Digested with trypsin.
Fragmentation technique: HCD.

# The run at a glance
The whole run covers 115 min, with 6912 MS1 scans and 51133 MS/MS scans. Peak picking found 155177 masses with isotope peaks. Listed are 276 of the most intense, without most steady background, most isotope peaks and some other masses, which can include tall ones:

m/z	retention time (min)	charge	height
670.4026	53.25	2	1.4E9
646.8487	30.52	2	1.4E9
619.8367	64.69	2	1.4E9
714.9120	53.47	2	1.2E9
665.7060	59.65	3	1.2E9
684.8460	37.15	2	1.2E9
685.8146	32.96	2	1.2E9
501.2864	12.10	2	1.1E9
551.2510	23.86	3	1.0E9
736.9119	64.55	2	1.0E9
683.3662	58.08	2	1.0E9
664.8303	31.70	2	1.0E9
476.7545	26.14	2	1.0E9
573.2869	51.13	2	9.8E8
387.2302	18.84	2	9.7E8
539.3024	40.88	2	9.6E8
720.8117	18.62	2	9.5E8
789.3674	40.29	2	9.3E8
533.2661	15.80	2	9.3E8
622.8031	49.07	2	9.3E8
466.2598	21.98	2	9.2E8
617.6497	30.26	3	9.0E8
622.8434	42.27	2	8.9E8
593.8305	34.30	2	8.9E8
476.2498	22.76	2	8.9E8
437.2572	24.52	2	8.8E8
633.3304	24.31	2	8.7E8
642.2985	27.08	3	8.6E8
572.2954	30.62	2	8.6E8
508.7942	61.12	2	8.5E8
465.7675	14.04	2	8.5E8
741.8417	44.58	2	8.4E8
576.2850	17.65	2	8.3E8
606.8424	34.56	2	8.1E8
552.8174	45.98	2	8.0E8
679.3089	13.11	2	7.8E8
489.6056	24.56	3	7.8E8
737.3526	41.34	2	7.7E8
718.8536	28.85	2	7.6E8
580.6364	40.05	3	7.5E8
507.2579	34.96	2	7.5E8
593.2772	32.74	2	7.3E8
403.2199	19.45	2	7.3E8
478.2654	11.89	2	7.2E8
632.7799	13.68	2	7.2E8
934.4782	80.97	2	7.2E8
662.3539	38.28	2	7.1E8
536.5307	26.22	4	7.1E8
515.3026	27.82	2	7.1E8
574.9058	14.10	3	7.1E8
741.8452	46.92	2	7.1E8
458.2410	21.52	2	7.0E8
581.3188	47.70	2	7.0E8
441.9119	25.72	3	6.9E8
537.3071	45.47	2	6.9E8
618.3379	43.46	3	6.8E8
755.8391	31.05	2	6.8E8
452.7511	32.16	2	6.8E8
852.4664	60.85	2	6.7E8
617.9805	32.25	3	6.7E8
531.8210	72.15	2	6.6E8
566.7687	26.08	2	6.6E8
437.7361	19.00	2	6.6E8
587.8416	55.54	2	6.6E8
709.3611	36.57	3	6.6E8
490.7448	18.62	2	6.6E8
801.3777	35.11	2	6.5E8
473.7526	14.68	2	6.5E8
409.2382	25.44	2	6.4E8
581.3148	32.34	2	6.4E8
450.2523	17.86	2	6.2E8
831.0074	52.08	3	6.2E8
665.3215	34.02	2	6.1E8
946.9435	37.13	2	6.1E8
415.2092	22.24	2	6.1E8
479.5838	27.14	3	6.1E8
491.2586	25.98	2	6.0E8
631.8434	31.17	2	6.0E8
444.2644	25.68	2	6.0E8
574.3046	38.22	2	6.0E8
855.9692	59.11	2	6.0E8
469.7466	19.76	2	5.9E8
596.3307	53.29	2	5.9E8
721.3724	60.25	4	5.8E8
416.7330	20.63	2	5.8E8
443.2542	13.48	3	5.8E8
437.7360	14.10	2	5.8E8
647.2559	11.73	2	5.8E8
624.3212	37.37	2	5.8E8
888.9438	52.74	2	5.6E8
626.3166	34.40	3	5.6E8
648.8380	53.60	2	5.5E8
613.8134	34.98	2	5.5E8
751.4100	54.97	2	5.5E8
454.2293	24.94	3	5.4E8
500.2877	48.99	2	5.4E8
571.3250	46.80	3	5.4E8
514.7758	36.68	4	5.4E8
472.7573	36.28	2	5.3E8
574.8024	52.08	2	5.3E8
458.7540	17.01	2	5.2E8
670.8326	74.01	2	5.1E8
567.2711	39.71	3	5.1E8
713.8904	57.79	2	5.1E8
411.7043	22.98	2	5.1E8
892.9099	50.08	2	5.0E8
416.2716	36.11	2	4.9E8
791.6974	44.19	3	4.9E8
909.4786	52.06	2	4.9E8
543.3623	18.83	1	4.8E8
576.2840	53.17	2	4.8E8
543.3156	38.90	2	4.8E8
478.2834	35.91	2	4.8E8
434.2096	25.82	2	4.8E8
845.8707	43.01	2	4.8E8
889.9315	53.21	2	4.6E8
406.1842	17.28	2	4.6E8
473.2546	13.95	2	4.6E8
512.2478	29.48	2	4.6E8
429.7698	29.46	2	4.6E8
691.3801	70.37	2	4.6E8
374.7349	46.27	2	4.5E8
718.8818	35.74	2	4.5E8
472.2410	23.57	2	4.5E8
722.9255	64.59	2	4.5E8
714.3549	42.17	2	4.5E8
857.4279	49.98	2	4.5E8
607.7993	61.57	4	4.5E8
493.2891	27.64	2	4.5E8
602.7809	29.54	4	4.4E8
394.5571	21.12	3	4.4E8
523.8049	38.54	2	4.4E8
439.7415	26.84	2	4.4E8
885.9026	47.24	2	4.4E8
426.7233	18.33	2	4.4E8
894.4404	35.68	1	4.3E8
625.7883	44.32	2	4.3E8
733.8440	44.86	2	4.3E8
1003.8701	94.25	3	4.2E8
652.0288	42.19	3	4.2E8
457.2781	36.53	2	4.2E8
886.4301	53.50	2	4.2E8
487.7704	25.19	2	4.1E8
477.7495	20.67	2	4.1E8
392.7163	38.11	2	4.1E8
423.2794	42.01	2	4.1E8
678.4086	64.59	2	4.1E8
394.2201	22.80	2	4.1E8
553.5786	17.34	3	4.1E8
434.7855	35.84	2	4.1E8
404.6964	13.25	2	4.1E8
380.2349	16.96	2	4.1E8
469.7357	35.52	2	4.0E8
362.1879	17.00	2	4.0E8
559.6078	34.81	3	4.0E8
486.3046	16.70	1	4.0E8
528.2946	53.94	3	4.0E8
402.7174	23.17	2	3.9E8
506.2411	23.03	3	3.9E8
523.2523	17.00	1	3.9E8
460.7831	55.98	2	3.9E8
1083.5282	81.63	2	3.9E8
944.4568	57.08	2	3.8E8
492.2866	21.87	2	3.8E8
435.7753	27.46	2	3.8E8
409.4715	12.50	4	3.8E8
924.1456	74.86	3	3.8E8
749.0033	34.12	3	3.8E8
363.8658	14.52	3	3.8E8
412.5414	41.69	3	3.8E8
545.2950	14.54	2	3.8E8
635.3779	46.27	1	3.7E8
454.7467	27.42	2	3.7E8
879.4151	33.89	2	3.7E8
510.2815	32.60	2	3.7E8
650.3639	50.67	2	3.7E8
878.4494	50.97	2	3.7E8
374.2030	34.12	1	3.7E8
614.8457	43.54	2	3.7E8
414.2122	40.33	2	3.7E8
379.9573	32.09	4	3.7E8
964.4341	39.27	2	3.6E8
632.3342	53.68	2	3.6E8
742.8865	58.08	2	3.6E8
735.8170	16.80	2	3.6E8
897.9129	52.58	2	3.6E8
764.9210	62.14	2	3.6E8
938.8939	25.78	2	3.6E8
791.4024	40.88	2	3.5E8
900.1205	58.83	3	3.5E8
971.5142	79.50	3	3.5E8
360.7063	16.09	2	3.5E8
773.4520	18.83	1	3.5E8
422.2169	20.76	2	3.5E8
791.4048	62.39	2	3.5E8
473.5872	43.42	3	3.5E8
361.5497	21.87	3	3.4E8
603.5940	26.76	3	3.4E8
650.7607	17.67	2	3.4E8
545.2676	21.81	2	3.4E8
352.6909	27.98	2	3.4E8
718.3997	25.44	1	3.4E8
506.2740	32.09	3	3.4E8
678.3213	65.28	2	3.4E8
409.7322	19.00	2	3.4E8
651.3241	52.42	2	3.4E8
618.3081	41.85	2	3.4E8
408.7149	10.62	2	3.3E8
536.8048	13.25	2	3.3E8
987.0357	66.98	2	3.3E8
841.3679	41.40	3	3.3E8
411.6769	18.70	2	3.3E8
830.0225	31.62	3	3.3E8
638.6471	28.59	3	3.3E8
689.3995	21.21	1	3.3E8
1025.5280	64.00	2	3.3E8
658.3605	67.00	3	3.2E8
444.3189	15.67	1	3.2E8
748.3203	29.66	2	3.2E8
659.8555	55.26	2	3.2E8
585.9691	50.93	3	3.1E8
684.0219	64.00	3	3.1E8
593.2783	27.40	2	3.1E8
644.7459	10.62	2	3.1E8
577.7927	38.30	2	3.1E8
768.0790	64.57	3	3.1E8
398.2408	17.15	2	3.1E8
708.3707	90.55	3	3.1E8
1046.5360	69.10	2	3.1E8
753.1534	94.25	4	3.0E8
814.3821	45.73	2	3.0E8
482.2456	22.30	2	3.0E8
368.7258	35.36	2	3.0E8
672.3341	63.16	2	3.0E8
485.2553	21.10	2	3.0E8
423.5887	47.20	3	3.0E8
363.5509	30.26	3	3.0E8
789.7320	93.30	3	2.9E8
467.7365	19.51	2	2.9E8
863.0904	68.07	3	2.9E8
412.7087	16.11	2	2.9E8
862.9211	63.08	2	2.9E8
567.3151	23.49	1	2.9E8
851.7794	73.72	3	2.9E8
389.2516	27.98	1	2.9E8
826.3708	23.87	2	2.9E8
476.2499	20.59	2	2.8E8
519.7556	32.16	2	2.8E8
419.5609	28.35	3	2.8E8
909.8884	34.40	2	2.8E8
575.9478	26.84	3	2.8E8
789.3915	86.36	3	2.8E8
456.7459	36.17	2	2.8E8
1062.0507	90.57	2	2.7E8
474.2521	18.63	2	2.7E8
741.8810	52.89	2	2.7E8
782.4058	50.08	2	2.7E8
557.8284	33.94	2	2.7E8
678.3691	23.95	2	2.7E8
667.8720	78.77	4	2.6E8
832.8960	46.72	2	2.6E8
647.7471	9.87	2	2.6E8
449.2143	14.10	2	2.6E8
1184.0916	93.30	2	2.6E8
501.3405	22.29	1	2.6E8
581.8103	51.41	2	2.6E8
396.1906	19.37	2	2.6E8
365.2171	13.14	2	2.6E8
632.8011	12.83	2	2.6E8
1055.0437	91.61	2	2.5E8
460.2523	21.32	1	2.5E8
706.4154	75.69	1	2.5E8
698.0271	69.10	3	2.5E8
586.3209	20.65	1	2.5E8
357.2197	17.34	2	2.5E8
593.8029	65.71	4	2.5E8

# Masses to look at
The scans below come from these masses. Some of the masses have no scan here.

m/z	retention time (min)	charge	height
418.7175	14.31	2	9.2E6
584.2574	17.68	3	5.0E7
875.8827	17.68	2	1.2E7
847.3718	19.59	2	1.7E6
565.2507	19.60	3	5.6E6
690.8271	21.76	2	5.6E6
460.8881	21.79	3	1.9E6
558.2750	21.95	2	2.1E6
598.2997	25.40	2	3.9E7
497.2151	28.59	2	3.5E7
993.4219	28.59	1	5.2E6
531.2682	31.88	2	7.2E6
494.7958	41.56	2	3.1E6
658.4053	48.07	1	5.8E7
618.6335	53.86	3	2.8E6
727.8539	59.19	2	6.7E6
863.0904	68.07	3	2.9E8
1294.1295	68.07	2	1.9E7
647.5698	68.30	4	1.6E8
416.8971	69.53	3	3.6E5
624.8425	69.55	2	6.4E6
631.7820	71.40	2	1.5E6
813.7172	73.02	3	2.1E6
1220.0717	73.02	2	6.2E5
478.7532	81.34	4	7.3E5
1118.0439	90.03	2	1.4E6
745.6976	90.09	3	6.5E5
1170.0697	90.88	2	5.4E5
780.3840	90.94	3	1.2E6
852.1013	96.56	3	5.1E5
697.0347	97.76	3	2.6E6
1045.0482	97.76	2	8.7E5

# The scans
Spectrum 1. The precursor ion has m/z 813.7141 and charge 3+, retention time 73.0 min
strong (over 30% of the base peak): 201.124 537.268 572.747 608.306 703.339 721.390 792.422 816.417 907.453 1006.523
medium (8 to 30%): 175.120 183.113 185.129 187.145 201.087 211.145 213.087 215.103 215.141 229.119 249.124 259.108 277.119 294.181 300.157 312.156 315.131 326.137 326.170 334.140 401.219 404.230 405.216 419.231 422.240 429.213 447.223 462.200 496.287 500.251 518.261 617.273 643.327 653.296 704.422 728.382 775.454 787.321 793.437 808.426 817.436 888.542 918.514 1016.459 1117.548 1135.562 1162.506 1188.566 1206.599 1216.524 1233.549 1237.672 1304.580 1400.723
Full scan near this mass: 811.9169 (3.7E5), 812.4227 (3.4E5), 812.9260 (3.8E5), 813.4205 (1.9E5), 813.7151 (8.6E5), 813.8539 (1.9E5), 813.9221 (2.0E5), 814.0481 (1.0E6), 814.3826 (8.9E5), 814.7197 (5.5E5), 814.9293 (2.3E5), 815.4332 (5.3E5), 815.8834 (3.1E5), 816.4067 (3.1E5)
Identified fragments: 907.453 -> y8+ | 608.306 -> y5+ | 721.390 -> y6+ | 1006.523 -> y9+ | 792.422 -> y7+ | 537.268 -> y4+ | 201.124 -> internal EV-CO | 703.339 -> b7+ | 201.087 -> internal EA | 294.181 -> y2+ | 429.213 -> b4-H2O+ | 259.108 -> b2-H2O+ | 300.157 -> internal AEV | 1135.562 -> y10+ | 422.240 -> y3+ | 229.119 -> internal EV | 500.251 -> b5-H2O+ | 405.216 -> y3-NH3+ | 1206.599 -> y11+ | 518.261 -> b5+ | 249.124 -> a2+ | 1162.506 -> b11+ | 334.140 -> b3+ | 1233.549 -> b12+ | 447.223 -> b4+ | 462.200 -> internal ADQF | 215.103 -> internal VD | 277.119 -> b2+ | 315.131 -> internal ADQ | 404.230 -> y3-H2O+ | 419.231 -> a4+ | 1304.580 -> b13+ | 1117.548 -> y10-H2O+ | 1216.524 -> b12-NH3+ | 185.129 -> internal IA
Interpretation: EFGIAGQNDTEAAEVDAIADQFK (confidence 0.99)

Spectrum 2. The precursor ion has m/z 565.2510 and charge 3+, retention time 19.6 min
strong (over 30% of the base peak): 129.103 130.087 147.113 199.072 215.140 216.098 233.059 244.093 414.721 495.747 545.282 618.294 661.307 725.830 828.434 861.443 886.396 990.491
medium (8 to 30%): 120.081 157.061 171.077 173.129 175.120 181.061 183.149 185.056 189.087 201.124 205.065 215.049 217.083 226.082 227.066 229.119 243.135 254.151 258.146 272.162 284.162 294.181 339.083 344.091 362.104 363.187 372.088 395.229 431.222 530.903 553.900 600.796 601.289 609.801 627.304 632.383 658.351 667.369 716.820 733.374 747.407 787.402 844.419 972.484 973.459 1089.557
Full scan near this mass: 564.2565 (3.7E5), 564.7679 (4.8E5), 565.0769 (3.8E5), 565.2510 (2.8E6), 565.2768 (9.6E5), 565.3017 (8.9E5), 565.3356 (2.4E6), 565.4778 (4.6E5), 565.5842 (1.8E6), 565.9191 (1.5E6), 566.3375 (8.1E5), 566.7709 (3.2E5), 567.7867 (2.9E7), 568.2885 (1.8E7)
Identified fragments: 661.307 -> y11++ | 545.282 -> y9++ | 990.491 -> y8+ | 216.098 -> a2+ | 147.113 -> y1+ | 129.103 -> y1-H2O+ | 495.747 -> y8++ | 725.830 -> y12++ | 199.072 -> internal SE-H2O | 130.087 -> y1-NH3+ | 244.093 -> b2+ | 233.059 -> internal EC | 861.443 -> y7+ | 716.820 -> y12-H2O++ | 226.082 -> b2-H2O+ | 609.801 -> y10++ | 600.796 -> y10-H2O++ | 1089.557 -> y9+ | 362.104 -> internal EEC | 173.129 -> internal IS-CO | 601.289 -> y10-NH3++ | 227.066 -> b2-NH3+ | 201.124 -> internal IS | 363.187 -> y3+ | 205.065 -> internal EC-CO | 972.484 -> y8-H2O+ | 973.459 -> y8-NH3+ | 431.222 -> y7++ | 344.091 -> internal EEC-H2O | 189.087 -> internal SE-CO | 258.146 -> y2-H2O+ | 217.083 -> internal SE | 215.049 -> internal EC-H2O | 844.419 -> y7-NH3+ | 747.407 -> y6+ | 229.119 -> internal EV
Interpretation: NEECEVENDRISEK (confidence 0.99)

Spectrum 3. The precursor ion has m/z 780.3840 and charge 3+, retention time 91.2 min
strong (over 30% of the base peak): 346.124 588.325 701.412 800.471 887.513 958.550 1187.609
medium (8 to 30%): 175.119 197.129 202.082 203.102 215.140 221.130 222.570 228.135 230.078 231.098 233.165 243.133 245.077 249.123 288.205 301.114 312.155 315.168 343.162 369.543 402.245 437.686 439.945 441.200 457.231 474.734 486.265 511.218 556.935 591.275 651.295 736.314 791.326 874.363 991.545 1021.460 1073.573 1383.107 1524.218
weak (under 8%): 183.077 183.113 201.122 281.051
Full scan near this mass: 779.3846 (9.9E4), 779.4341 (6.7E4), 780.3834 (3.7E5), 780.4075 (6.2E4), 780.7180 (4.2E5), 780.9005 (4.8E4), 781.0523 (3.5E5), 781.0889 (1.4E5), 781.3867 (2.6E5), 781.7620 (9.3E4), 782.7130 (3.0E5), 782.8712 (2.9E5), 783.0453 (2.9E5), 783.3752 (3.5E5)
Identified fragments: 588.325 -> y4+ | 701.412 -> y5+ | 887.513 -> y7+ | 1187.609 -> y10+ | 346.124 -> b3+ | 800.471 -> y6+ | 958.550 -> y8+ | 175.119 -> y1+ | 1073.573 -> y9+ | 402.245 -> y3+ | 343.162 -> internal LND | 791.326 -> b7+ | 230.078 -> internal ND | 231.098 -> b2+ | 288.205 -> y2+ | 874.363 -> b8-H2O+ | 203.102 -> a2+ | 202.082 -> internal SN | 301.114 -> internal NDA | 221.130 -> internal TF-CO | 315.168 -> internal SNL | 228.135 -> internal NL | 215.140 -> internal LT | 249.123 -> internal TF | 197.129 -> internal LT-H2O | 245.077 -> internal ED
Interpretation: TEDMSNLTFLNDASVLWNLR (confidence 0.99)

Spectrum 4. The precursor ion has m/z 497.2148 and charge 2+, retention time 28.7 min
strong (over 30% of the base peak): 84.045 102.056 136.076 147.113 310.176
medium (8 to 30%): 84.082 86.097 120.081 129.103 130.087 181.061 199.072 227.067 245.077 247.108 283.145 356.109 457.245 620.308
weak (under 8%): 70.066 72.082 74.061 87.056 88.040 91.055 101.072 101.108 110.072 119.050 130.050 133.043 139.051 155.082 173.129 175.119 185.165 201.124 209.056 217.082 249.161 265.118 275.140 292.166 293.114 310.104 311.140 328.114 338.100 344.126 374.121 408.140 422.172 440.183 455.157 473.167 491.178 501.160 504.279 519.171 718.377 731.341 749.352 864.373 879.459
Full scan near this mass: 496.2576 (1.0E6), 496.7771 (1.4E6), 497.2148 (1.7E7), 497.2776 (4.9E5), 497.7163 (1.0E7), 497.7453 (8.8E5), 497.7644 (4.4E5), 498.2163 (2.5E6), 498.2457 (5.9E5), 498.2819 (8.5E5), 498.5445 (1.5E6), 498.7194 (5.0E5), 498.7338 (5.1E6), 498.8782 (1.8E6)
Identified fragments: 136.076 -> immonium Y | 310.176 -> y2+ | 147.113 -> y1+ | 102.056 -> a1+ | 84.045 -> immonium E-H2O | 129.103 -> y1-H2O+ | 457.245 -> y3+ | 120.081 -> immonium F | 130.087 -> y1-NH3+ | 227.067 -> b2-H2O+ | 84.082 -> immonium K-NH3 | 283.145 -> internal YF-CO | 620.308 -> y4+ | 356.109 -> b3-H2O+ | 245.077 -> b2+ | 311.140 -> internal YF | 731.341 -> y5-H2O+ | 293.114 -> internal EY | 217.082 -> a2+ | 88.040 -> immonium D | 292.166 -> y2-H2O+ | 749.352 -> y5+ | 408.140 -> internal DEY | 265.118 -> internal EY-CO | 519.171 -> b4-H2O+ | 101.108 -> immonium K | 422.172 -> internal EYF-H2O | 864.373 -> y6+ | 440.183 -> internal EYF | 374.121 -> b3+
Interpretation: EDEYFYK (confidence 0.99)

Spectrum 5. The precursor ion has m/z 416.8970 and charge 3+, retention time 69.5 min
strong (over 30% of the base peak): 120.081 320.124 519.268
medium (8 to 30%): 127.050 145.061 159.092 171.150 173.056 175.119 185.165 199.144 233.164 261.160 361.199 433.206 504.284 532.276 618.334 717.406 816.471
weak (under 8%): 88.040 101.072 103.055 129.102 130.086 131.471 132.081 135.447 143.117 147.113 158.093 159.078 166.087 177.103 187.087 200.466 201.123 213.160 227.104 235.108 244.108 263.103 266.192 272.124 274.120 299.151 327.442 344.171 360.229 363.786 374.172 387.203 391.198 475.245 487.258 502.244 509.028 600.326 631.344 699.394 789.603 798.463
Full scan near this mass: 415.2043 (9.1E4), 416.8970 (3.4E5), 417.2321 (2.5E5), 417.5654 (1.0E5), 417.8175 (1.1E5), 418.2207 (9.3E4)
Identified fragments: 120.081 -> immonium F | 519.268 -> y4+ | 320.124 -> b3+ | 618.334 -> y5+ | 175.119 -> y1+ | 159.092 -> immonium W | 433.206 -> b4+ | 261.160 -> internal FL | 233.164 -> internal FL-CO | 171.150 -> internal VV-CO | 173.056 -> b2+ | 145.061 -> a2+ | 532.276 -> b5+ | 361.199 -> y2+ | 717.406 -> y6+ | 504.284 -> a5+ | 199.144 -> internal VV | 816.471 -> y7+ | 185.165 -> internal LV-CO | 158.093 -> y1-NH3+ | 699.394 -> y6-H2O+ | 360.229 -> internal FLV | 213.160 -> internal LV | 344.171 -> y2-NH3+ | 159.078 -> internal TG | 244.108 -> internal GW | 600.326 -> y5-H2O+ | 502.244 -> y4-NH3+ | 88.040 -> immonium D | 235.108 -> internal DF-CO | 263.103 -> internal DF | 798.463 -> y7-H2O+ | 201.123 -> internal VT | 631.344 -> b6+
Interpretation: GDFLVVVTGWR (confidence 0.99)

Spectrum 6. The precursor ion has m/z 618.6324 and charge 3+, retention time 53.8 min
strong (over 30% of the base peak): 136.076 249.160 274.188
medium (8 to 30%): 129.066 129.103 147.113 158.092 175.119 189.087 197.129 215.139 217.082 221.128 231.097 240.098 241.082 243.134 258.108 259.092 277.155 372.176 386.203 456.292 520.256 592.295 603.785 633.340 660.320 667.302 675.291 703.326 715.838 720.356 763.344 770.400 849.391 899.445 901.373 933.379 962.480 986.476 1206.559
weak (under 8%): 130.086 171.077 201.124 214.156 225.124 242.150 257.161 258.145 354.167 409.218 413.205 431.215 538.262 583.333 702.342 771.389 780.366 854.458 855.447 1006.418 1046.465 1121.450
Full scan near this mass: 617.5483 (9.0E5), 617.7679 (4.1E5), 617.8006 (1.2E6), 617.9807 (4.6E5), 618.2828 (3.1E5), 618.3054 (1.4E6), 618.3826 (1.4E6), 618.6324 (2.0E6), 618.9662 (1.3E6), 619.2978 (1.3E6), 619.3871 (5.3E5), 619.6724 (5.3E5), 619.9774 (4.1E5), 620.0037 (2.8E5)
Identified fragments: 136.076 -> immonium Y | 274.188 -> y2+ | 249.160 -> a2+ | 175.119 -> y1+ | 217.082 -> internal SE | 986.476 -> y8+ | 189.087 -> internal SE-CO | 1206.559 -> y10+ | 215.139 -> internal LE-CO | 259.092 -> internal EE | 277.155 -> b2+ | 770.400 -> y6+ | 243.134 -> internal LE | 633.340 -> y5+ | 603.785 -> y10++ | 520.256 -> y4+ | 241.082 -> internal EE-H2O | 660.320 -> y11++ | 899.445 -> y7+ | 231.097 -> internal EE-CO | 372.176 -> internal LEE | 158.092 -> y1-NH3+ | 715.838 -> y12-H2O++ | 257.161 -> y2-NH3+ | 354.167 -> internal LEE-H2O | 780.366 -> y13-H2O++ | 225.124 -> internal LE-H2O
Interpretation: YLEEIGYSEHIMDVR (confidence 0.99)

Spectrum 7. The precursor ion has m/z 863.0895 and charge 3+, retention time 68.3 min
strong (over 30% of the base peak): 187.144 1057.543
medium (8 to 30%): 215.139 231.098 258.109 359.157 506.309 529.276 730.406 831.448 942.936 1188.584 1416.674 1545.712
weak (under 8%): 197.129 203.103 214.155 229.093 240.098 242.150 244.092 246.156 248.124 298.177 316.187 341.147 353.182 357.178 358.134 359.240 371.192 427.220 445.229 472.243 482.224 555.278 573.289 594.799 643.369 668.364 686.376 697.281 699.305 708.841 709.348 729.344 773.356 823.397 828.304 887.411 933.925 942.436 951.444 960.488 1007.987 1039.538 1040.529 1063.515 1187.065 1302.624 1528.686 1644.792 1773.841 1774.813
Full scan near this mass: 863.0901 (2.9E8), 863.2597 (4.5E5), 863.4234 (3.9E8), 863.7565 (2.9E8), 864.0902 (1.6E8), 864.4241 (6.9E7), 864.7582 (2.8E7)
Identified fragments: 1057.543 -> y9+ | 187.144 -> a2+ | 359.157 -> internal TEQ | 215.139 -> b2+ | 529.276 -> y9++ | 831.448 -> y7+ | 231.098 -> internal TE | 1188.584 -> y10+ | 1545.712 -> y13+ | 258.109 -> internal EQ | 942.936 -> y16-NH3++ | 506.309 -> y4+ | 1416.674 -> y12+ | 730.406 -> y6+ | 316.187 -> b3+ | 1302.624 -> y11+ | 643.369 -> y5+ | 960.488 -> y8+ | 203.103 -> internal TE-CO | 951.444 -> y16++ | 555.278 -> b5-H2O+ | 359.240 -> y3+ | 1644.792 -> y14+ | 472.243 -> internal ITEQ | 573.289 -> b5+ | 246.156 -> y2+ | 242.150 -> internal QI | 427.220 -> b4-H2O+ | 371.192 -> internal EQI | 298.177 -> b3-H2O+ | 240.098 -> internal EQ-H2O | 353.182 -> internal EQI-H2O | 1528.686 -> y13-NH3+ | 1187.065 -> y20++ | 358.134 -> internal ENN | 942.436 -> y16-H2O++ | 357.178 -> internal QEV | 1007.987 -> y17++ | 229.093 -> internal NN | 668.364 -> b6-H2O+ | 773.356 -> y13++ | 594.799 -> y10++ | 445.229 -> b4+ | 709.348 -> y12++ isotope | 197.129 -> b2-H2O+ | 686.376 -> b6+ | 887.411 -> y15++ | 341.147 -> internal TEQ-H2O | 214.155 -> internal QI-CO | 699.305 -> internal PETSHF | 1039.538 -> y9-H2O+ | 244.092 -> internal EN | 708.841 -> y12++
Interpretation: TITEQIQEVENNMPETSHFLAR (confidence 0.99)

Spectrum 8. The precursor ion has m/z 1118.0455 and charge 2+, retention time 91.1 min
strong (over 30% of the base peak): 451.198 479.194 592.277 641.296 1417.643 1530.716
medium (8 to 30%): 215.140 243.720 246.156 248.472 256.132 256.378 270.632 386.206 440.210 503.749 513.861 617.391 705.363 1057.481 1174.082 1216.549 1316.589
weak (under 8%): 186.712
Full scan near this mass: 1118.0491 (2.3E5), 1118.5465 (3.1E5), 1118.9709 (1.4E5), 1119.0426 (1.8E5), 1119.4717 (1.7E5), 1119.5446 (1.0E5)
Identified fragments: 479.194 -> b4+ | 592.277 -> b5+ | 451.198 -> a4+ | 1530.716 -> y14+ | 1417.643 -> y13+ | 641.296 -> y5+ | 1316.589 -> y12+ | 1057.481 -> y9+ | 705.363 -> b6+ | 246.156 -> y2+ | 215.140 -> internal LT
Interpretation: (pyro)-QFGYLILTTSAGIMDHEEAR (confidence 0.90)

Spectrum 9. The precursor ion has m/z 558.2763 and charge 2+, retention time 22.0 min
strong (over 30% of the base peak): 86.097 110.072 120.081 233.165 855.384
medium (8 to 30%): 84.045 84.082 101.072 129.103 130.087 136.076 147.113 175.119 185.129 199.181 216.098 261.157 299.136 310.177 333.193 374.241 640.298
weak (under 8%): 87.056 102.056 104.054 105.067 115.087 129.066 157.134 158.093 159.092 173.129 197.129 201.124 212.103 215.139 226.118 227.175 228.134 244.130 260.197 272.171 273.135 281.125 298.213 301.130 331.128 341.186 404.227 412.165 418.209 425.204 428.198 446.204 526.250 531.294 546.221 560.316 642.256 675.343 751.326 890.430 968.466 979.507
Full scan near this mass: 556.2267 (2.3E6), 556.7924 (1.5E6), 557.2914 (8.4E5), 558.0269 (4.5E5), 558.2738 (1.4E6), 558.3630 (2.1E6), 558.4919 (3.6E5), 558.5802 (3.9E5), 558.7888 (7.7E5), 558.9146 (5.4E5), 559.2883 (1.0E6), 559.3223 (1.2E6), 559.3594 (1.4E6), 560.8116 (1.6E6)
Identified fragments: 120.081 -> immonium F | 86.097 -> immonium L/I | 233.165 -> a2+ | 855.384 -> y7+ | 261.157 -> b2+ | 129.103 -> y1-H2O+ | 147.113 -> y1+ | 136.076 -> immonium Y | 101.072 -> immonium Q | 84.045 -> immonium Q-NH3 | 310.177 -> y2+ | 84.082 -> immonium K-NH3 | 216.098 -> internal SQ | 130.087 -> y1-NH3+ | 640.298 -> y5+ | 87.056 -> immonium N | 526.250 -> y4+ | 425.204 -> y3+ | 428.198 -> y7++ | 968.466 -> y8+ | 201.124 -> internal LS | 751.326 -> y6-NH3+ | 173.129 -> internal LS-CO
Interpretation: FLSQNTDYK (confidence 0.99)

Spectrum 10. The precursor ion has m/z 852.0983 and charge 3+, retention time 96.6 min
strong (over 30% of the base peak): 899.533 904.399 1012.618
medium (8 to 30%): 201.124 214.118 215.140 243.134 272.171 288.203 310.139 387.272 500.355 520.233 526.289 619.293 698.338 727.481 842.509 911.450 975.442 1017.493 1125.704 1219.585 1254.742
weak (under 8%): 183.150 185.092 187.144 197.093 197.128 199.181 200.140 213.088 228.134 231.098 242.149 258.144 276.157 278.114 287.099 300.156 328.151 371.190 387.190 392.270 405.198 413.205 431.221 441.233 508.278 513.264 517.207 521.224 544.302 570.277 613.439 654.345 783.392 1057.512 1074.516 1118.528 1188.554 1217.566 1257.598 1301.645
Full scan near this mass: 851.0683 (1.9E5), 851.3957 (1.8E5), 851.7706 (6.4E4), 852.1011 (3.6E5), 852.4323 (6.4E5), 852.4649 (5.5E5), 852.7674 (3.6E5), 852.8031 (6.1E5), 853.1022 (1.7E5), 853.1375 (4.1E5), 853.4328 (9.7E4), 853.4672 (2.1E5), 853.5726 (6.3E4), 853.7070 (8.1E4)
Identified fragments: 904.399 -> y8+ | 201.124 -> b2+ | 1017.493 -> y9+ | 1219.585 -> y11+ | 520.233 -> y4+ | 619.293 -> y5+ | 526.289 -> b5-H2O+ | 387.190 -> y3-H2O+ | 544.302 -> b5+ | 1118.528 -> y10+ | 413.205 -> b4-H2O+ | 405.198 -> y3+ | 431.221 -> b4+ | 276.157 -> y2+ | 258.144 -> y2-H2O+
Interpretation: SLETLLETTFSLTTLGNNVDEEK (confidence 0.99)
Another precursor seems to contribute: VNPTELEQYNIEILGDNLIVIR (3+, m/z 852.47): 214.118 -> b2+ | 288.203 -> y2+ | 387.272 -> y3+ | 500.355 -> y4+ | 613.439 -> y5+ | 654.345 -> b6+ | 727.481 -> y6+ | 783.392 -> b7+ | 842.509 -> y7+ | 899.533 -> y8+ | 911.450 -> b8+ | 1012.618 -> y9+ | 1074.516 -> b9+ | 1125.704 -> y10+ | 1188.554 -> b10+ | 1254.742 -> y11+ | 1301.645 -> b11+

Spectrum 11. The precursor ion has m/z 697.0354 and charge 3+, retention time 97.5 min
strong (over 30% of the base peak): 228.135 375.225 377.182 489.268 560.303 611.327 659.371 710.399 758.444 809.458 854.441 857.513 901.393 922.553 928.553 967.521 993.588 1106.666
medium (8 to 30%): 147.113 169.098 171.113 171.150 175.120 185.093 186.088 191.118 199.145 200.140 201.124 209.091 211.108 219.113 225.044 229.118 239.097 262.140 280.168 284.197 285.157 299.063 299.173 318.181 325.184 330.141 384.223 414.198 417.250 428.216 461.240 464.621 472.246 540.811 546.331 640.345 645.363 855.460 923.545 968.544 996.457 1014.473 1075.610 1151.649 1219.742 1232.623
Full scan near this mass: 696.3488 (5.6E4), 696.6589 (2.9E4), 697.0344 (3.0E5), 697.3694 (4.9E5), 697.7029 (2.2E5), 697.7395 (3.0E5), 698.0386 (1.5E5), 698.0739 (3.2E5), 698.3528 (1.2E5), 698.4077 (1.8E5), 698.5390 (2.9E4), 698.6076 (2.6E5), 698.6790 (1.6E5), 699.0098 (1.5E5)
Identified fragments: 659.371 -> y6+ | 758.444 -> y7+ | 901.393 -> b9+ | 560.303 -> y5+ | 489.268 -> y4+ | 928.553 -> y9+ | 228.135 -> b2+ | 857.513 -> y8+ | 375.225 -> y3+ | 1014.473 -> b10+ | 1075.610 -> y10+ | 299.173 -> b3+ | 285.157 -> internal VAN | 262.140 -> y2+ | 219.113 -> internal FA | 417.250 -> internal FAVV | 211.108 -> b2-NH3+ | 472.246 -> y4-NH3+ | 171.113 -> internal AV | 199.145 -> internal VV | 171.150 -> internal VV-CO | 186.088 -> internal NA | 996.457 -> b10-H2O+ | 229.118 -> internal DI | 428.216 -> b4+ | 147.113 -> y1+ | 201.124 -> internal DI-CO | 414.198 -> internal ANLD | 200.140 -> a2+ | 191.118 -> internal FA-CO | 384.223 -> internal VVAN | 318.181 -> internal FAV
Interpretation: INAEGSVDDIFAVVVANLDK (confidence 0.99)

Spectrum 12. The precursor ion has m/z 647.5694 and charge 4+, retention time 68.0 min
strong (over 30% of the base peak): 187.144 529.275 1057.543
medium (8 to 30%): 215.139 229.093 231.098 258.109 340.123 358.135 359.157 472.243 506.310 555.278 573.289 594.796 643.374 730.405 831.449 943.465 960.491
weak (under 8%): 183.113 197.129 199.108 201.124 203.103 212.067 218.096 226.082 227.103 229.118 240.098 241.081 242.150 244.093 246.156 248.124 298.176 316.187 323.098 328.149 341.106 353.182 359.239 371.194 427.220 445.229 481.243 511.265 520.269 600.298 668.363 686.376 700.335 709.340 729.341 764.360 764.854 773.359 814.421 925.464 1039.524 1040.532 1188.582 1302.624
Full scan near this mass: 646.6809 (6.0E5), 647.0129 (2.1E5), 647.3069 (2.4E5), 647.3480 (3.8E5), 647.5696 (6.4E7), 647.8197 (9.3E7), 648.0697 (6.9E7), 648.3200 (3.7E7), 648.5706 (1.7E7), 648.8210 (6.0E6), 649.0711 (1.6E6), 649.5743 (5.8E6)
The same neutral mass as scan 7, in a different charge state and at about the same time. Shared peaks include scan 7's y7+, y8+, y9+, y9++, y10+, y10++, y11+ and y13++.
Identified fragments: 1057.543 -> y9+ | 187.144 -> a2+ | 529.275 -> y9++ | 359.157 -> internal TEQ | 831.449 -> y7+ | 215.139 -> b2+ | 573.289 -> b5+ | 960.491 -> y8+ | 229.093 -> internal NN | 258.109 -> internal EQ | 506.310 -> y4+ | 340.123 -> internal ENN-H2O | 730.405 -> y6+ | 231.098 -> internal TE | 358.135 -> internal ENN | 643.374 -> y5+ | 555.278 -> b5-H2O+ | 472.243 -> internal ITEQ | 943.465 -> b8+ | 594.796 -> y10++ | 686.376 -> b6+ | 244.093 -> internal EN | 668.363 -> b6-H2O+ | 1188.582 -> y10+ | 359.239 -> y3+ | 246.156 -> y2+ | 203.103 -> internal TE-CO | 427.220 -> b4-H2O+ | 227.103 -> internal PE | 764.854 -> y13-NH3++ | 242.150 -> internal QI | 201.124 -> internal EV-CO | 520.269 -> y9-H2O++ | 226.082 -> internal EN-H2O | 199.108 -> internal PE-CO | 773.359 -> y13++ | 240.098 -> internal EQ-H2O | 229.118 -> internal EV | 316.187 -> b3+ | 925.464 -> b8-H2O+ | 353.182 -> y9+++ | 371.194 -> internal EQI | 1040.532 -> y9-H2O+ isotope | 445.229 -> b4+ | 1039.524 -> y9-H2O+ | 764.360 -> y13-H2O++ | 298.176 -> b3-H2O+ | 328.149 -> internal PET | 1302.624 -> y11+ | 197.129 -> b2-H2O+
Interpretation: TITEQIQEVENNMPETSHFLAR (confidence 0.99)

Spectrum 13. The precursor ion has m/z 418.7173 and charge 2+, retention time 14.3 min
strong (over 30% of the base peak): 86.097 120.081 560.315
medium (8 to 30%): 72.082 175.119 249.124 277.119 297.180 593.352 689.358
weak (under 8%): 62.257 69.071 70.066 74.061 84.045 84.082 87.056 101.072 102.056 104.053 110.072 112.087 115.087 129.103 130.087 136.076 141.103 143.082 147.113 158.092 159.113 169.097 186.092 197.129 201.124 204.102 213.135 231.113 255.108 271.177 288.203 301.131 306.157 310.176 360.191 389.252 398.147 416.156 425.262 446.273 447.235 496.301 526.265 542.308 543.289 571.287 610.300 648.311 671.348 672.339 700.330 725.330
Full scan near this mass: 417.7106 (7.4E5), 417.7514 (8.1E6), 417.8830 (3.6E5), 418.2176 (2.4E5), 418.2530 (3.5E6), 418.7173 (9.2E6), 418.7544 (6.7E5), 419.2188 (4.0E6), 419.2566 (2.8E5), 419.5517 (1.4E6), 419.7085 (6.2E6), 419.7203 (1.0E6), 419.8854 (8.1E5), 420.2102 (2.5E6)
Identified fragments: 120.081 -> immonium F | 560.315 -> y5+ | 86.097 -> immonium L/I | 249.124 -> a2+ | 689.358 -> y6+ | 175.119 -> y1+ | 277.119 -> b2+ | 446.273 -> y4+ | 102.056 -> immonium E | 543.289 -> y5-NH3+ | 84.045 -> immonium E-H2O | 288.203 -> y2+ | 271.177 -> y2-NH3+ | 671.348 -> y6-H2O+ | 87.056 -> immonium N | 74.061 -> immonium T | 158.092 -> y1-NH3+ | 542.308 -> y5-H2O+ | 389.252 -> y3+ | 112.087 -> immonium R-NH3
Interpretation: FENGTLR (confidence 0.99)

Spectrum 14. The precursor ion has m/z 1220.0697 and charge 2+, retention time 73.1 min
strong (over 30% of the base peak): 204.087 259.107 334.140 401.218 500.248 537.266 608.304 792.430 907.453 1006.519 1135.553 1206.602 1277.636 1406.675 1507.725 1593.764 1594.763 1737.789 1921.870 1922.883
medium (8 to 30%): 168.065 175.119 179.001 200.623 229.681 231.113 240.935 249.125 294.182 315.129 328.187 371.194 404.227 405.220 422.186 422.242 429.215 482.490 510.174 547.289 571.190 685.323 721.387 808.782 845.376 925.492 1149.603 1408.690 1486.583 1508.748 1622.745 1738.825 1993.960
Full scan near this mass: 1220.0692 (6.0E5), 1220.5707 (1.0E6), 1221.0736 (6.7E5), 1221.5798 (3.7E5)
Same neutral mass as scan 1, in a different charge state and at about the same time. Shared peaks include scan 1's y4+, y5+, y6+, y7+, y8+, y9+, y10+ and y11+.
Identified fragments: 608.304 -> y5+ | 792.430 -> y7+ | 1277.636 -> y12+ | 1006.519 -> y9+ | 1922.883 -> y18+ isotope | 1206.602 -> y11+ | 537.266 -> y4+ | 907.453 -> y8+ | 1507.725 -> y14+ | 1135.553 -> y10+ | 259.107 -> b2-H2O+ | 334.140 -> b3+ | 1921.870 -> y18+ | 1406.675 -> y13+ | 500.248 -> b5-H2O+ | 721.387 -> y6+ | 1622.745 -> y15+ | 429.215 -> b4-H2O+ | 422.242 -> y3+ | 404.227 -> y3-H2O+ | 294.182 -> y2+ | 371.194 -> internal AAEV | 685.323 -> b7-H2O+ | 315.129 -> internal ADQ | 249.125 -> a2+
Interpretation: EFGIAGQNDTEAAEVDAIADQFK (confidence 0.99)

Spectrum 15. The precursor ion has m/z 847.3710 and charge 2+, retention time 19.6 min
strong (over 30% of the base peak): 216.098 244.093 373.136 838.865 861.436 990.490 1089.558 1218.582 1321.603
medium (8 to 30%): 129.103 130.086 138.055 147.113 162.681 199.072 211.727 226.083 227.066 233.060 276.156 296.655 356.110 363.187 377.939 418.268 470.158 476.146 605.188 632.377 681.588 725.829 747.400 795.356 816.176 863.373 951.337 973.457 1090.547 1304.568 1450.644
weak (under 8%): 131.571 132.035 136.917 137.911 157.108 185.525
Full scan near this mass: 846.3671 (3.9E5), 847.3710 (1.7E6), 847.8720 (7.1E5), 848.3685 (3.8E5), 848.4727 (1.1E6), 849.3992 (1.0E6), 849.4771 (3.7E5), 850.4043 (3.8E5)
The same neutral mass as scan 2, at another charge and at about the same time. Recurring here: that scan's b2+, y1+, y3+, y6+, y7+, y8+, y9+ and y12++.
Identified fragments: 244.093 -> b2+ | 990.490 -> y8+ | 216.098 -> a2+ | 1089.558 -> y9+ | 1321.603 -> y11+ | 373.136 -> b3+ | 861.436 -> y7+ | 838.865 -> precursor-NH3++ | 1218.582 -> y10+ | 725.829 -> y12++ | 605.188 -> b5+ | 147.113 -> y1+ | 1450.644 -> y12+ | 1304.568 -> y11-NH3+ | 226.083 -> b2-H2O+ | 476.146 -> b4+ | 356.110 -> b3-NH3+ | 973.457 -> y8-NH3+ | 363.187 -> y3+ | 747.400 -> y6+ | 227.066 -> b2-NH3+ | 632.377 -> y5+ | 276.156 -> y2+ | 129.103 -> y1-H2O+ | 233.060 -> internal EC | 130.086 -> y1-NH3+
Interpretation: NEECEVENDRISEK (confidence 0.99)

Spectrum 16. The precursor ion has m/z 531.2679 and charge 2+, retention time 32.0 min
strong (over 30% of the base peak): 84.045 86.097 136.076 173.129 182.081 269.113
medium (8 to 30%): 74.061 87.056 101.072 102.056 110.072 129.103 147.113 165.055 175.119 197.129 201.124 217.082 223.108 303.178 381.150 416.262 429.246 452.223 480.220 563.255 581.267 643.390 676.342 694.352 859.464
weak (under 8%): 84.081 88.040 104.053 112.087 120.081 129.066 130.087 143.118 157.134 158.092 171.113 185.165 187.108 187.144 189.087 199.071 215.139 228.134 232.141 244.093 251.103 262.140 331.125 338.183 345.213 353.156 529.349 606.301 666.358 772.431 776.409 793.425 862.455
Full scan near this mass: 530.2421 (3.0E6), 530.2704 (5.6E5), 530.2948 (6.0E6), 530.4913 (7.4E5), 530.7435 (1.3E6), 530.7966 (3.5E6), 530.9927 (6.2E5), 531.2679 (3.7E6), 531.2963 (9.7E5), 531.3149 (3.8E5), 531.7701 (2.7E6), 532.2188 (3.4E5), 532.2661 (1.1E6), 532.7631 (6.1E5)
Identified fragments: 173.129 -> internal VT-CO | 86.097 -> immonium L/I | 182.081 -> y1+ | 269.113 -> y2+ | 136.076 -> immonium Y | 201.124 -> internal VT | 694.352 -> b7+ | 676.342 -> b7-H2O+ | 480.220 -> b5+ | 581.267 -> b6+ | 110.072 -> immonium H | 101.072 -> a2+ | 563.255 -> b6-H2O+ | 381.150 -> b4+ | 452.223 -> a5+ | 74.061 -> immonium T | 197.129 -> internal TI-H2O | 793.425 -> b8+ | 187.108 -> internal VS | 353.156 -> a4+ | 251.103 -> y2-H2O+ | 666.358 -> a7+ | 215.139 -> internal TI | 338.183 -> internal HVT | 129.066 -> b2+ | 244.093 -> b3+ | 88.040 -> immonium D | 187.144 -> internal TI-CO
Interpretation: AGDHVTIVSY (confidence 0.99)

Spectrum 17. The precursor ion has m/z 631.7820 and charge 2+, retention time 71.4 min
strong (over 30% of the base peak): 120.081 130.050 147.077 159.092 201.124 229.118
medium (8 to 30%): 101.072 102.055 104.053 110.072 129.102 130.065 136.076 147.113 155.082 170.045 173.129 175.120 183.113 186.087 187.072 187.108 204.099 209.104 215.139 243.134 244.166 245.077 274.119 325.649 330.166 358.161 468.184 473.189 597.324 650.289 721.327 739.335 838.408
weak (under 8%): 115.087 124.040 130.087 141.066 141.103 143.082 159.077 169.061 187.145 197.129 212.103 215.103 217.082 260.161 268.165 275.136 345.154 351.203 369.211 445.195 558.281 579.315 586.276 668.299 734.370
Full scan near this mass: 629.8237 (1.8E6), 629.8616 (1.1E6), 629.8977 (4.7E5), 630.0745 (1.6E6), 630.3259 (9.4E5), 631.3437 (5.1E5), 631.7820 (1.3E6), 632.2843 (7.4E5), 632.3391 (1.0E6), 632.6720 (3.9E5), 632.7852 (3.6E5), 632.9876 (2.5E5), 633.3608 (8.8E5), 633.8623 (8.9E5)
Identified fragments: 201.124 -> a2+ | 229.118 -> b2+ | 159.092 -> immonium W | 187.072 -> y2-NH3+ | 358.161 -> b3+ | 204.099 -> y2+ | 102.055 -> immonium E | 473.189 -> b4+ | 186.087 -> y2-H2O+ | 330.166 -> a3+ | 345.154 -> internal SWA | 445.195 -> a4+ | 275.136 -> y3+ | 558.281 -> a5+ | 586.276 -> b5+
Interpretation: DLEDLESWANA (confidence 0.99)

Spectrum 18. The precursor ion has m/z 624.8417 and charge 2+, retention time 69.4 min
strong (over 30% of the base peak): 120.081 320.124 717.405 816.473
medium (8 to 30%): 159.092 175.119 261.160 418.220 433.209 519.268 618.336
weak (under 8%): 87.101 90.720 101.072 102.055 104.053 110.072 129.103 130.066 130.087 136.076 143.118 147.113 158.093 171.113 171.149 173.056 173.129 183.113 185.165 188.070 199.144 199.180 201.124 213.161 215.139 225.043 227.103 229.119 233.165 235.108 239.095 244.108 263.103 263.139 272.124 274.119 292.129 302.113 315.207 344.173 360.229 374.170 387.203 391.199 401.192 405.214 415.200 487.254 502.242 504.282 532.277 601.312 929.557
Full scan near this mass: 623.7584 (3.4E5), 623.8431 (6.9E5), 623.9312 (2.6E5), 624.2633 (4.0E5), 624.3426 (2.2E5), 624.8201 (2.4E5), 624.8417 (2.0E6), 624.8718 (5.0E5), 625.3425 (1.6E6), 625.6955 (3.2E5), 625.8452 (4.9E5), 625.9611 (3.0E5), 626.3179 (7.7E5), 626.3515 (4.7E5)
The same neutral mass as scan 5, at another charge and at about the same time. The peaks in common include scan 5's b3+, b4+, b5+, y1+, y4+, y5+, y6+ and y7+.
Identified fragments: 120.081 -> immonium F | 717.405 -> y6+ | 816.473 -> y7+ | 320.124 -> b3+ | 618.336 -> y5+ | 519.268 -> y4+ | 175.119 -> y1+ | 433.209 -> b4+ | 159.092 -> immonium W | 418.220 -> y3+ | 261.160 -> internal FL | 929.557 -> y8+ | 233.165 -> internal FL-CO | 405.214 -> a4+ | 185.165 -> internal LV-CO | 504.282 -> a5+ | 502.242 -> y4-NH3+ | 532.277 -> b5+ | 173.056 -> b2+ | 201.124 -> internal VT | 199.144 -> internal VV | 292.129 -> a3+ | 213.161 -> internal LV | 401.192 -> y3-NH3+ | 344.173 -> y2-NH3+ | 158.093 -> y1-NH3+ | 360.229 -> internal FLV | 171.149 -> internal VV-CO | 244.108 -> internal GW | 235.108 -> internal DF-CO | 183.113 -> internal VT-H2O | 415.200 -> b4-H2O+ | 173.129 -> internal VT-CO | 263.103 -> internal DF | 601.312 -> y5-NH3+ | 302.113 -> b3-H2O+
Interpretation: GDFLVVVTGWR (confidence 0.99)

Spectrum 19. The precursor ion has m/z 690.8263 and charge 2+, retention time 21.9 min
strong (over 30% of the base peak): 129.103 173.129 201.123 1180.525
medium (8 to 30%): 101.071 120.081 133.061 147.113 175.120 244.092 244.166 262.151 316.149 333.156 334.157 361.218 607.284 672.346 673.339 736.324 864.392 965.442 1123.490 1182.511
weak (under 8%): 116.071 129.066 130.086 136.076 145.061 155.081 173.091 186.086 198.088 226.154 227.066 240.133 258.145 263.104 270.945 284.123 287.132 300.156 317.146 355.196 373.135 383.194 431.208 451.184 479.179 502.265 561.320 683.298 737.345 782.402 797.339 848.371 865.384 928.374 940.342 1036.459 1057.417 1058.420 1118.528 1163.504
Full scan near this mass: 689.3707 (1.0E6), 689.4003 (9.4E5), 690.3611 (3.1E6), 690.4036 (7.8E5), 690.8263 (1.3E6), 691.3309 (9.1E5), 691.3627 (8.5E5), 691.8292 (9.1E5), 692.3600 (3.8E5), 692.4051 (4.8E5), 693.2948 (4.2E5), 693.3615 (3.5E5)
Identified fragments: 173.129 -> a2+ | 1180.525 -> y11+ | 201.123 -> b2+ | 965.442 -> y8+ | 175.120 -> y1+ | 864.392 -> y7+ | 736.324 -> y6+ | 101.071 -> immonium Q | 262.151 -> y2+ | 607.284 -> y5+ | 1123.490 -> y10+ | 361.218 -> y3+ | 1163.504 -> y11-NH3+ | 258.145 -> b3+ | 1036.459 -> y9+ | 240.133 -> b3-H2O+ | 317.146 -> internal GSAT | 155.081 -> internal AT-H2O | 173.091 -> internal AT | 145.061 -> internal GS
Interpretation: TVGSATQEMDVSR (confidence 0.99)

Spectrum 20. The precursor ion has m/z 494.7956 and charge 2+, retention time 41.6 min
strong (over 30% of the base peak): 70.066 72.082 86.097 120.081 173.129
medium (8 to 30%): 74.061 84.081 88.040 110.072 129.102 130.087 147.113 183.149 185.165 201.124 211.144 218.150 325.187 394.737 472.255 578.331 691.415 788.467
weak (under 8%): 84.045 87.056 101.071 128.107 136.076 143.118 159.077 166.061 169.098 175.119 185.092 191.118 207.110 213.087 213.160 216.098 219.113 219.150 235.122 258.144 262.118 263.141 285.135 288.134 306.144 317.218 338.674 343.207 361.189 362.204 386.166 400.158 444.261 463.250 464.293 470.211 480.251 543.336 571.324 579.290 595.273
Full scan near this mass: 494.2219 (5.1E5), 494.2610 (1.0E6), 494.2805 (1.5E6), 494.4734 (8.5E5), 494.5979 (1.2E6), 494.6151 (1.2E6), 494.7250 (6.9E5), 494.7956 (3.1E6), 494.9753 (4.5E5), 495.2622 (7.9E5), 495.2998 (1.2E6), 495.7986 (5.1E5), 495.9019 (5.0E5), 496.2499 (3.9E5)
Identified fragments: 70.066 -> immonium P | 86.097 -> immonium L/I | 173.129 -> a2+ | 120.081 -> immonium F | 72.082 -> immonium V | 394.737 -> y7++ | 183.149 -> internal IP-CO | 578.331 -> y5+ | 147.113 -> y1+ | 129.102 -> y1-H2O+ | 218.150 -> y2+ | 788.467 -> y7+ | 84.081 -> immonium K-NH3 | 201.124 -> b2+ | 130.087 -> y1-NH3+ | 691.415 -> y6+ | 472.255 -> internal PINF | 325.187 -> internal PIN | 211.144 -> internal IP | 87.056 -> immonium N | 361.189 -> internal NFV | 262.118 -> internal NF | 571.324 -> internal PINFV | 317.218 -> y3+
Interpretation: SIPINFVAK (confidence 0.99)

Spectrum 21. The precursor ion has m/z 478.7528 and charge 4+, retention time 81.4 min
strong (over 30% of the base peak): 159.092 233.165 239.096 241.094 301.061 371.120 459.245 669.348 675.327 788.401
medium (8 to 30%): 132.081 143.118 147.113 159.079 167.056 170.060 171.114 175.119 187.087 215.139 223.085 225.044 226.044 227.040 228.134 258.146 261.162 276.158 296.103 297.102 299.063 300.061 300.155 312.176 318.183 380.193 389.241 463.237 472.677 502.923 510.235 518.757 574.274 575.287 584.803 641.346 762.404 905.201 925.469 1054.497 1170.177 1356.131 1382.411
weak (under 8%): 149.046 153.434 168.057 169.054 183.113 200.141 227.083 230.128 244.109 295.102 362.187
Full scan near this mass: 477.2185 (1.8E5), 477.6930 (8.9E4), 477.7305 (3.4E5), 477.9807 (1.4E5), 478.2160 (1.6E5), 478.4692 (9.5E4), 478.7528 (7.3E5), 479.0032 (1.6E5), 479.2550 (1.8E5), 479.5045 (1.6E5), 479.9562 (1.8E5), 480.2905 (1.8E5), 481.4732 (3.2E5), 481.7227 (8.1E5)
Identified fragments: 159.092 -> immonium W | 233.165 -> a2+ | 675.327 -> y5+ | 788.401 -> y6+ | 669.348 -> y11++ | 459.245 -> y3+ | 925.469 -> y7+ | 1054.497 -> y8+ | 312.176 -> y2+ | 171.114 -> internal LG | 175.119 -> y1+ | 574.274 -> y4+ | 762.404 -> y12++ | 463.237 -> y7++ | 380.193 -> internal LEH | 575.287 -> b5+ | 318.183 -> b3+ | 261.162 -> b2+ | 143.118 -> internal LG-CO | 518.757 -> y8-H2O++ | 215.139 -> internal LT | 244.109 -> internal WG | 230.128 -> y3++
Interpretation: FLGAWGLLEHLTDFHR (confidence 0.99)

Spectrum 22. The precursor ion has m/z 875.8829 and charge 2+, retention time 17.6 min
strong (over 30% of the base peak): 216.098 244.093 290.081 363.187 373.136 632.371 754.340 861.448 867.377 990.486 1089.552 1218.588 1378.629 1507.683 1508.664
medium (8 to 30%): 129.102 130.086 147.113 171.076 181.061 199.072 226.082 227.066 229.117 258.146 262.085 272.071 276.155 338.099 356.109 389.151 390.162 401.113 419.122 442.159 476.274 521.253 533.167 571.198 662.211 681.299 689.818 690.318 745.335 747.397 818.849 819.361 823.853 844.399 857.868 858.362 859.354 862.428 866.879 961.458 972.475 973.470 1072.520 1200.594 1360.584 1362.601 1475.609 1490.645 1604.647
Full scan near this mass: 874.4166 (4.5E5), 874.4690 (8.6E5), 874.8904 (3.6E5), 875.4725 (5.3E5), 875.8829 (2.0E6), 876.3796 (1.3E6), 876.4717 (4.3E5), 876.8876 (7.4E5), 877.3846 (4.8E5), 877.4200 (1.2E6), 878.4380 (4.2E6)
Against scan 2, this peptide measures about 57.02 Da heavier. Recurring here: scan 2's b2+, y1+, y3+, y6+, y7+, y8+ and y9+. Moved by the same mass, divided by the ion's charge: that scan's y11++ to 689.818, y12++ to 754.340.
Identified fragments: 990.486 -> y8+ | 244.093 -> b2+ | 1089.552 -> y9+ | 1378.629 -> y11+ | 373.136 -> b3+ | 861.448 -> y7+ | 1218.588 -> y10+ | 632.371 -> y5+ | 216.098 -> a2+ | 867.377 -> precursor-NH3++ | 1507.683 -> y12+ | 363.187 -> y3+ | 290.081 -> internal EC(cam) | 754.340 -> y12++ | 147.113 -> y1+ | 258.146 -> y2-H2O+ | 226.082 -> b2-H2O+ | 973.470 -> y8-NH3+ | 690.318 -> y11++ isotope | 745.335 -> y12-H2O++ | 401.113 -> internal EEC(cam)-H2O | 689.818 -> y11++ | 129.102 -> y1-H2O+ | 276.155 -> y2+ | 747.397 -> y6+ | 662.211 -> b5+ | 1604.647 -> b13+ | 972.475 -> y8-H2O+ | 130.086 -> y1-NH3+ | 533.167 -> b4+ | 476.274 -> y4+ | 1200.594 -> y10-H2O+ | 227.066 -> b2-NH3+ | 356.109 -> b3-NH3+ | 1490.645 -> y12-NH3+ | 389.151 -> internal C(cam)EV | 866.879 -> precursor-H2O++ | 229.117 -> internal EV | 1072.520 -> y9-NH3+ | 1475.609 -> b12+ | 419.122 -> internal EEC(cam) | 681.299 -> y11-NH3++ | 272.071 -> internal EC(cam)-H2O | 262.085 -> internal EC(cam)-CO
Interpretation: NEEC(cam)EVENDRISEK (confidence 0.99)

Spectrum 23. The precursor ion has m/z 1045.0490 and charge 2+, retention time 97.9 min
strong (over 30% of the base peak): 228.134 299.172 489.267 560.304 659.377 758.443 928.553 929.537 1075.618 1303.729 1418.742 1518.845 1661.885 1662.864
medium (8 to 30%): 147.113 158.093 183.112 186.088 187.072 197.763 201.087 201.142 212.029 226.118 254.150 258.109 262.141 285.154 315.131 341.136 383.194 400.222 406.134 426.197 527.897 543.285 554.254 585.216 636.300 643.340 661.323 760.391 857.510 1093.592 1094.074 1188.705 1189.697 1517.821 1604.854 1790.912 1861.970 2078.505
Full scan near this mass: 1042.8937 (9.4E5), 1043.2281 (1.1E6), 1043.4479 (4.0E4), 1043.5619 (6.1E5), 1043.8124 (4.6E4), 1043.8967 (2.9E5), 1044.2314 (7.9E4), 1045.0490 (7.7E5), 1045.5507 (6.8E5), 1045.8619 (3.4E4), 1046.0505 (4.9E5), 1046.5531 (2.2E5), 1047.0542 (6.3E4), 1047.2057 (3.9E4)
Same neutral mass as scan 11, at another charge and at about the same time. The peaks in common include scan 11's y2+, y4+, y5+, y6+, y7+, y8+, y9+ and y10+.
Identified fragments: 228.134 -> b2+ | 659.377 -> y6+ | 1418.742 -> y13+ | 758.443 -> y7+ | 560.304 -> y5+ | 1075.618 -> y10+ | 299.172 -> b3+ | 1661.885 -> y16+ | 928.553 -> y9+ | 489.267 -> y4+ | 1303.729 -> y12+ | 186.088 -> internal NA | 262.141 -> y2+ | 857.510 -> y8+ | 1517.821 -> y14+ | 1604.854 -> y15+ | 1861.970 -> y18+ | 315.131 -> internal NAE | 1188.705 -> y11+ | 1790.912 -> y17+ | 258.109 -> internal AEG | 554.254 -> b6-H2O+ | 201.087 -> internal AE | 285.154 -> internal VAN | 158.093 -> internal NA-CO | 147.113 -> y1+ | 187.072 -> internal EG
Interpretation: INAEGSVDDIFAVVVANLDK (confidence 0.99)

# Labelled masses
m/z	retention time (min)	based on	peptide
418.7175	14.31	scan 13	FENGTLR
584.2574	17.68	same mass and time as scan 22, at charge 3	NEEC(cam)EVENDRISEK
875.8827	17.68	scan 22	NEEC(cam)EVENDRISEK
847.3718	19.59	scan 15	NEECEVENDRISEK
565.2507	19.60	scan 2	NEECEVENDRISEK
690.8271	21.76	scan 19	TVGSATQEMDVSR
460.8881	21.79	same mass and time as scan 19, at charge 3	TVGSATQEMDVSR
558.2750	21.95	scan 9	FLSQNTDYK
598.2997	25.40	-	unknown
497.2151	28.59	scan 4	EDEYFYK
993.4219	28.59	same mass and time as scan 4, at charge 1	EDEYFYK
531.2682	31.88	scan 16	AGDHVTIVSY
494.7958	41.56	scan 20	SIPINFVAK
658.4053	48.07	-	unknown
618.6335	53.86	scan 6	YLEEIGYSEHIMDVR
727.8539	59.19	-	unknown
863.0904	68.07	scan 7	TITEQIQEVENNMPETSHFLAR
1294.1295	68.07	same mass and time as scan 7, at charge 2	TITEQIQEVENNMPETSHFLAR
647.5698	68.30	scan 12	TITEQIQEVENNMPETSHFLAR
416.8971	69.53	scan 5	GDFLVVVTGWR
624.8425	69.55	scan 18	GDFLVVVTGWR
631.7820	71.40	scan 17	DLEDLESWANA
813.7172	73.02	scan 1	EFGIAGQNDTEAAEVDAIADQFK
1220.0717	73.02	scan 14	EFGIAGQNDTEAAEVDAIADQFK
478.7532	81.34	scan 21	FLGAWGLLEHLTDFHR
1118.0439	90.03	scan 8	(pyro)-QFGYLILTTSAGIMDHEEAR
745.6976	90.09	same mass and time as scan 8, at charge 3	(pyro)-QFGYLILTTSAGIMDHEEAR
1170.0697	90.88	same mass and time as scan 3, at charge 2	TEDMSNLTFLNDASVLWNLR
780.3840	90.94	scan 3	TEDMSNLTFLNDASVLWNLR
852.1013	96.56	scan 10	SLETLLETTFSLTTLGNNVDEEK
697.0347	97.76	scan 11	INAEGSVDDIFAVVVANLDK
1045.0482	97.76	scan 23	INAEGSVDDIFAVVVANLDK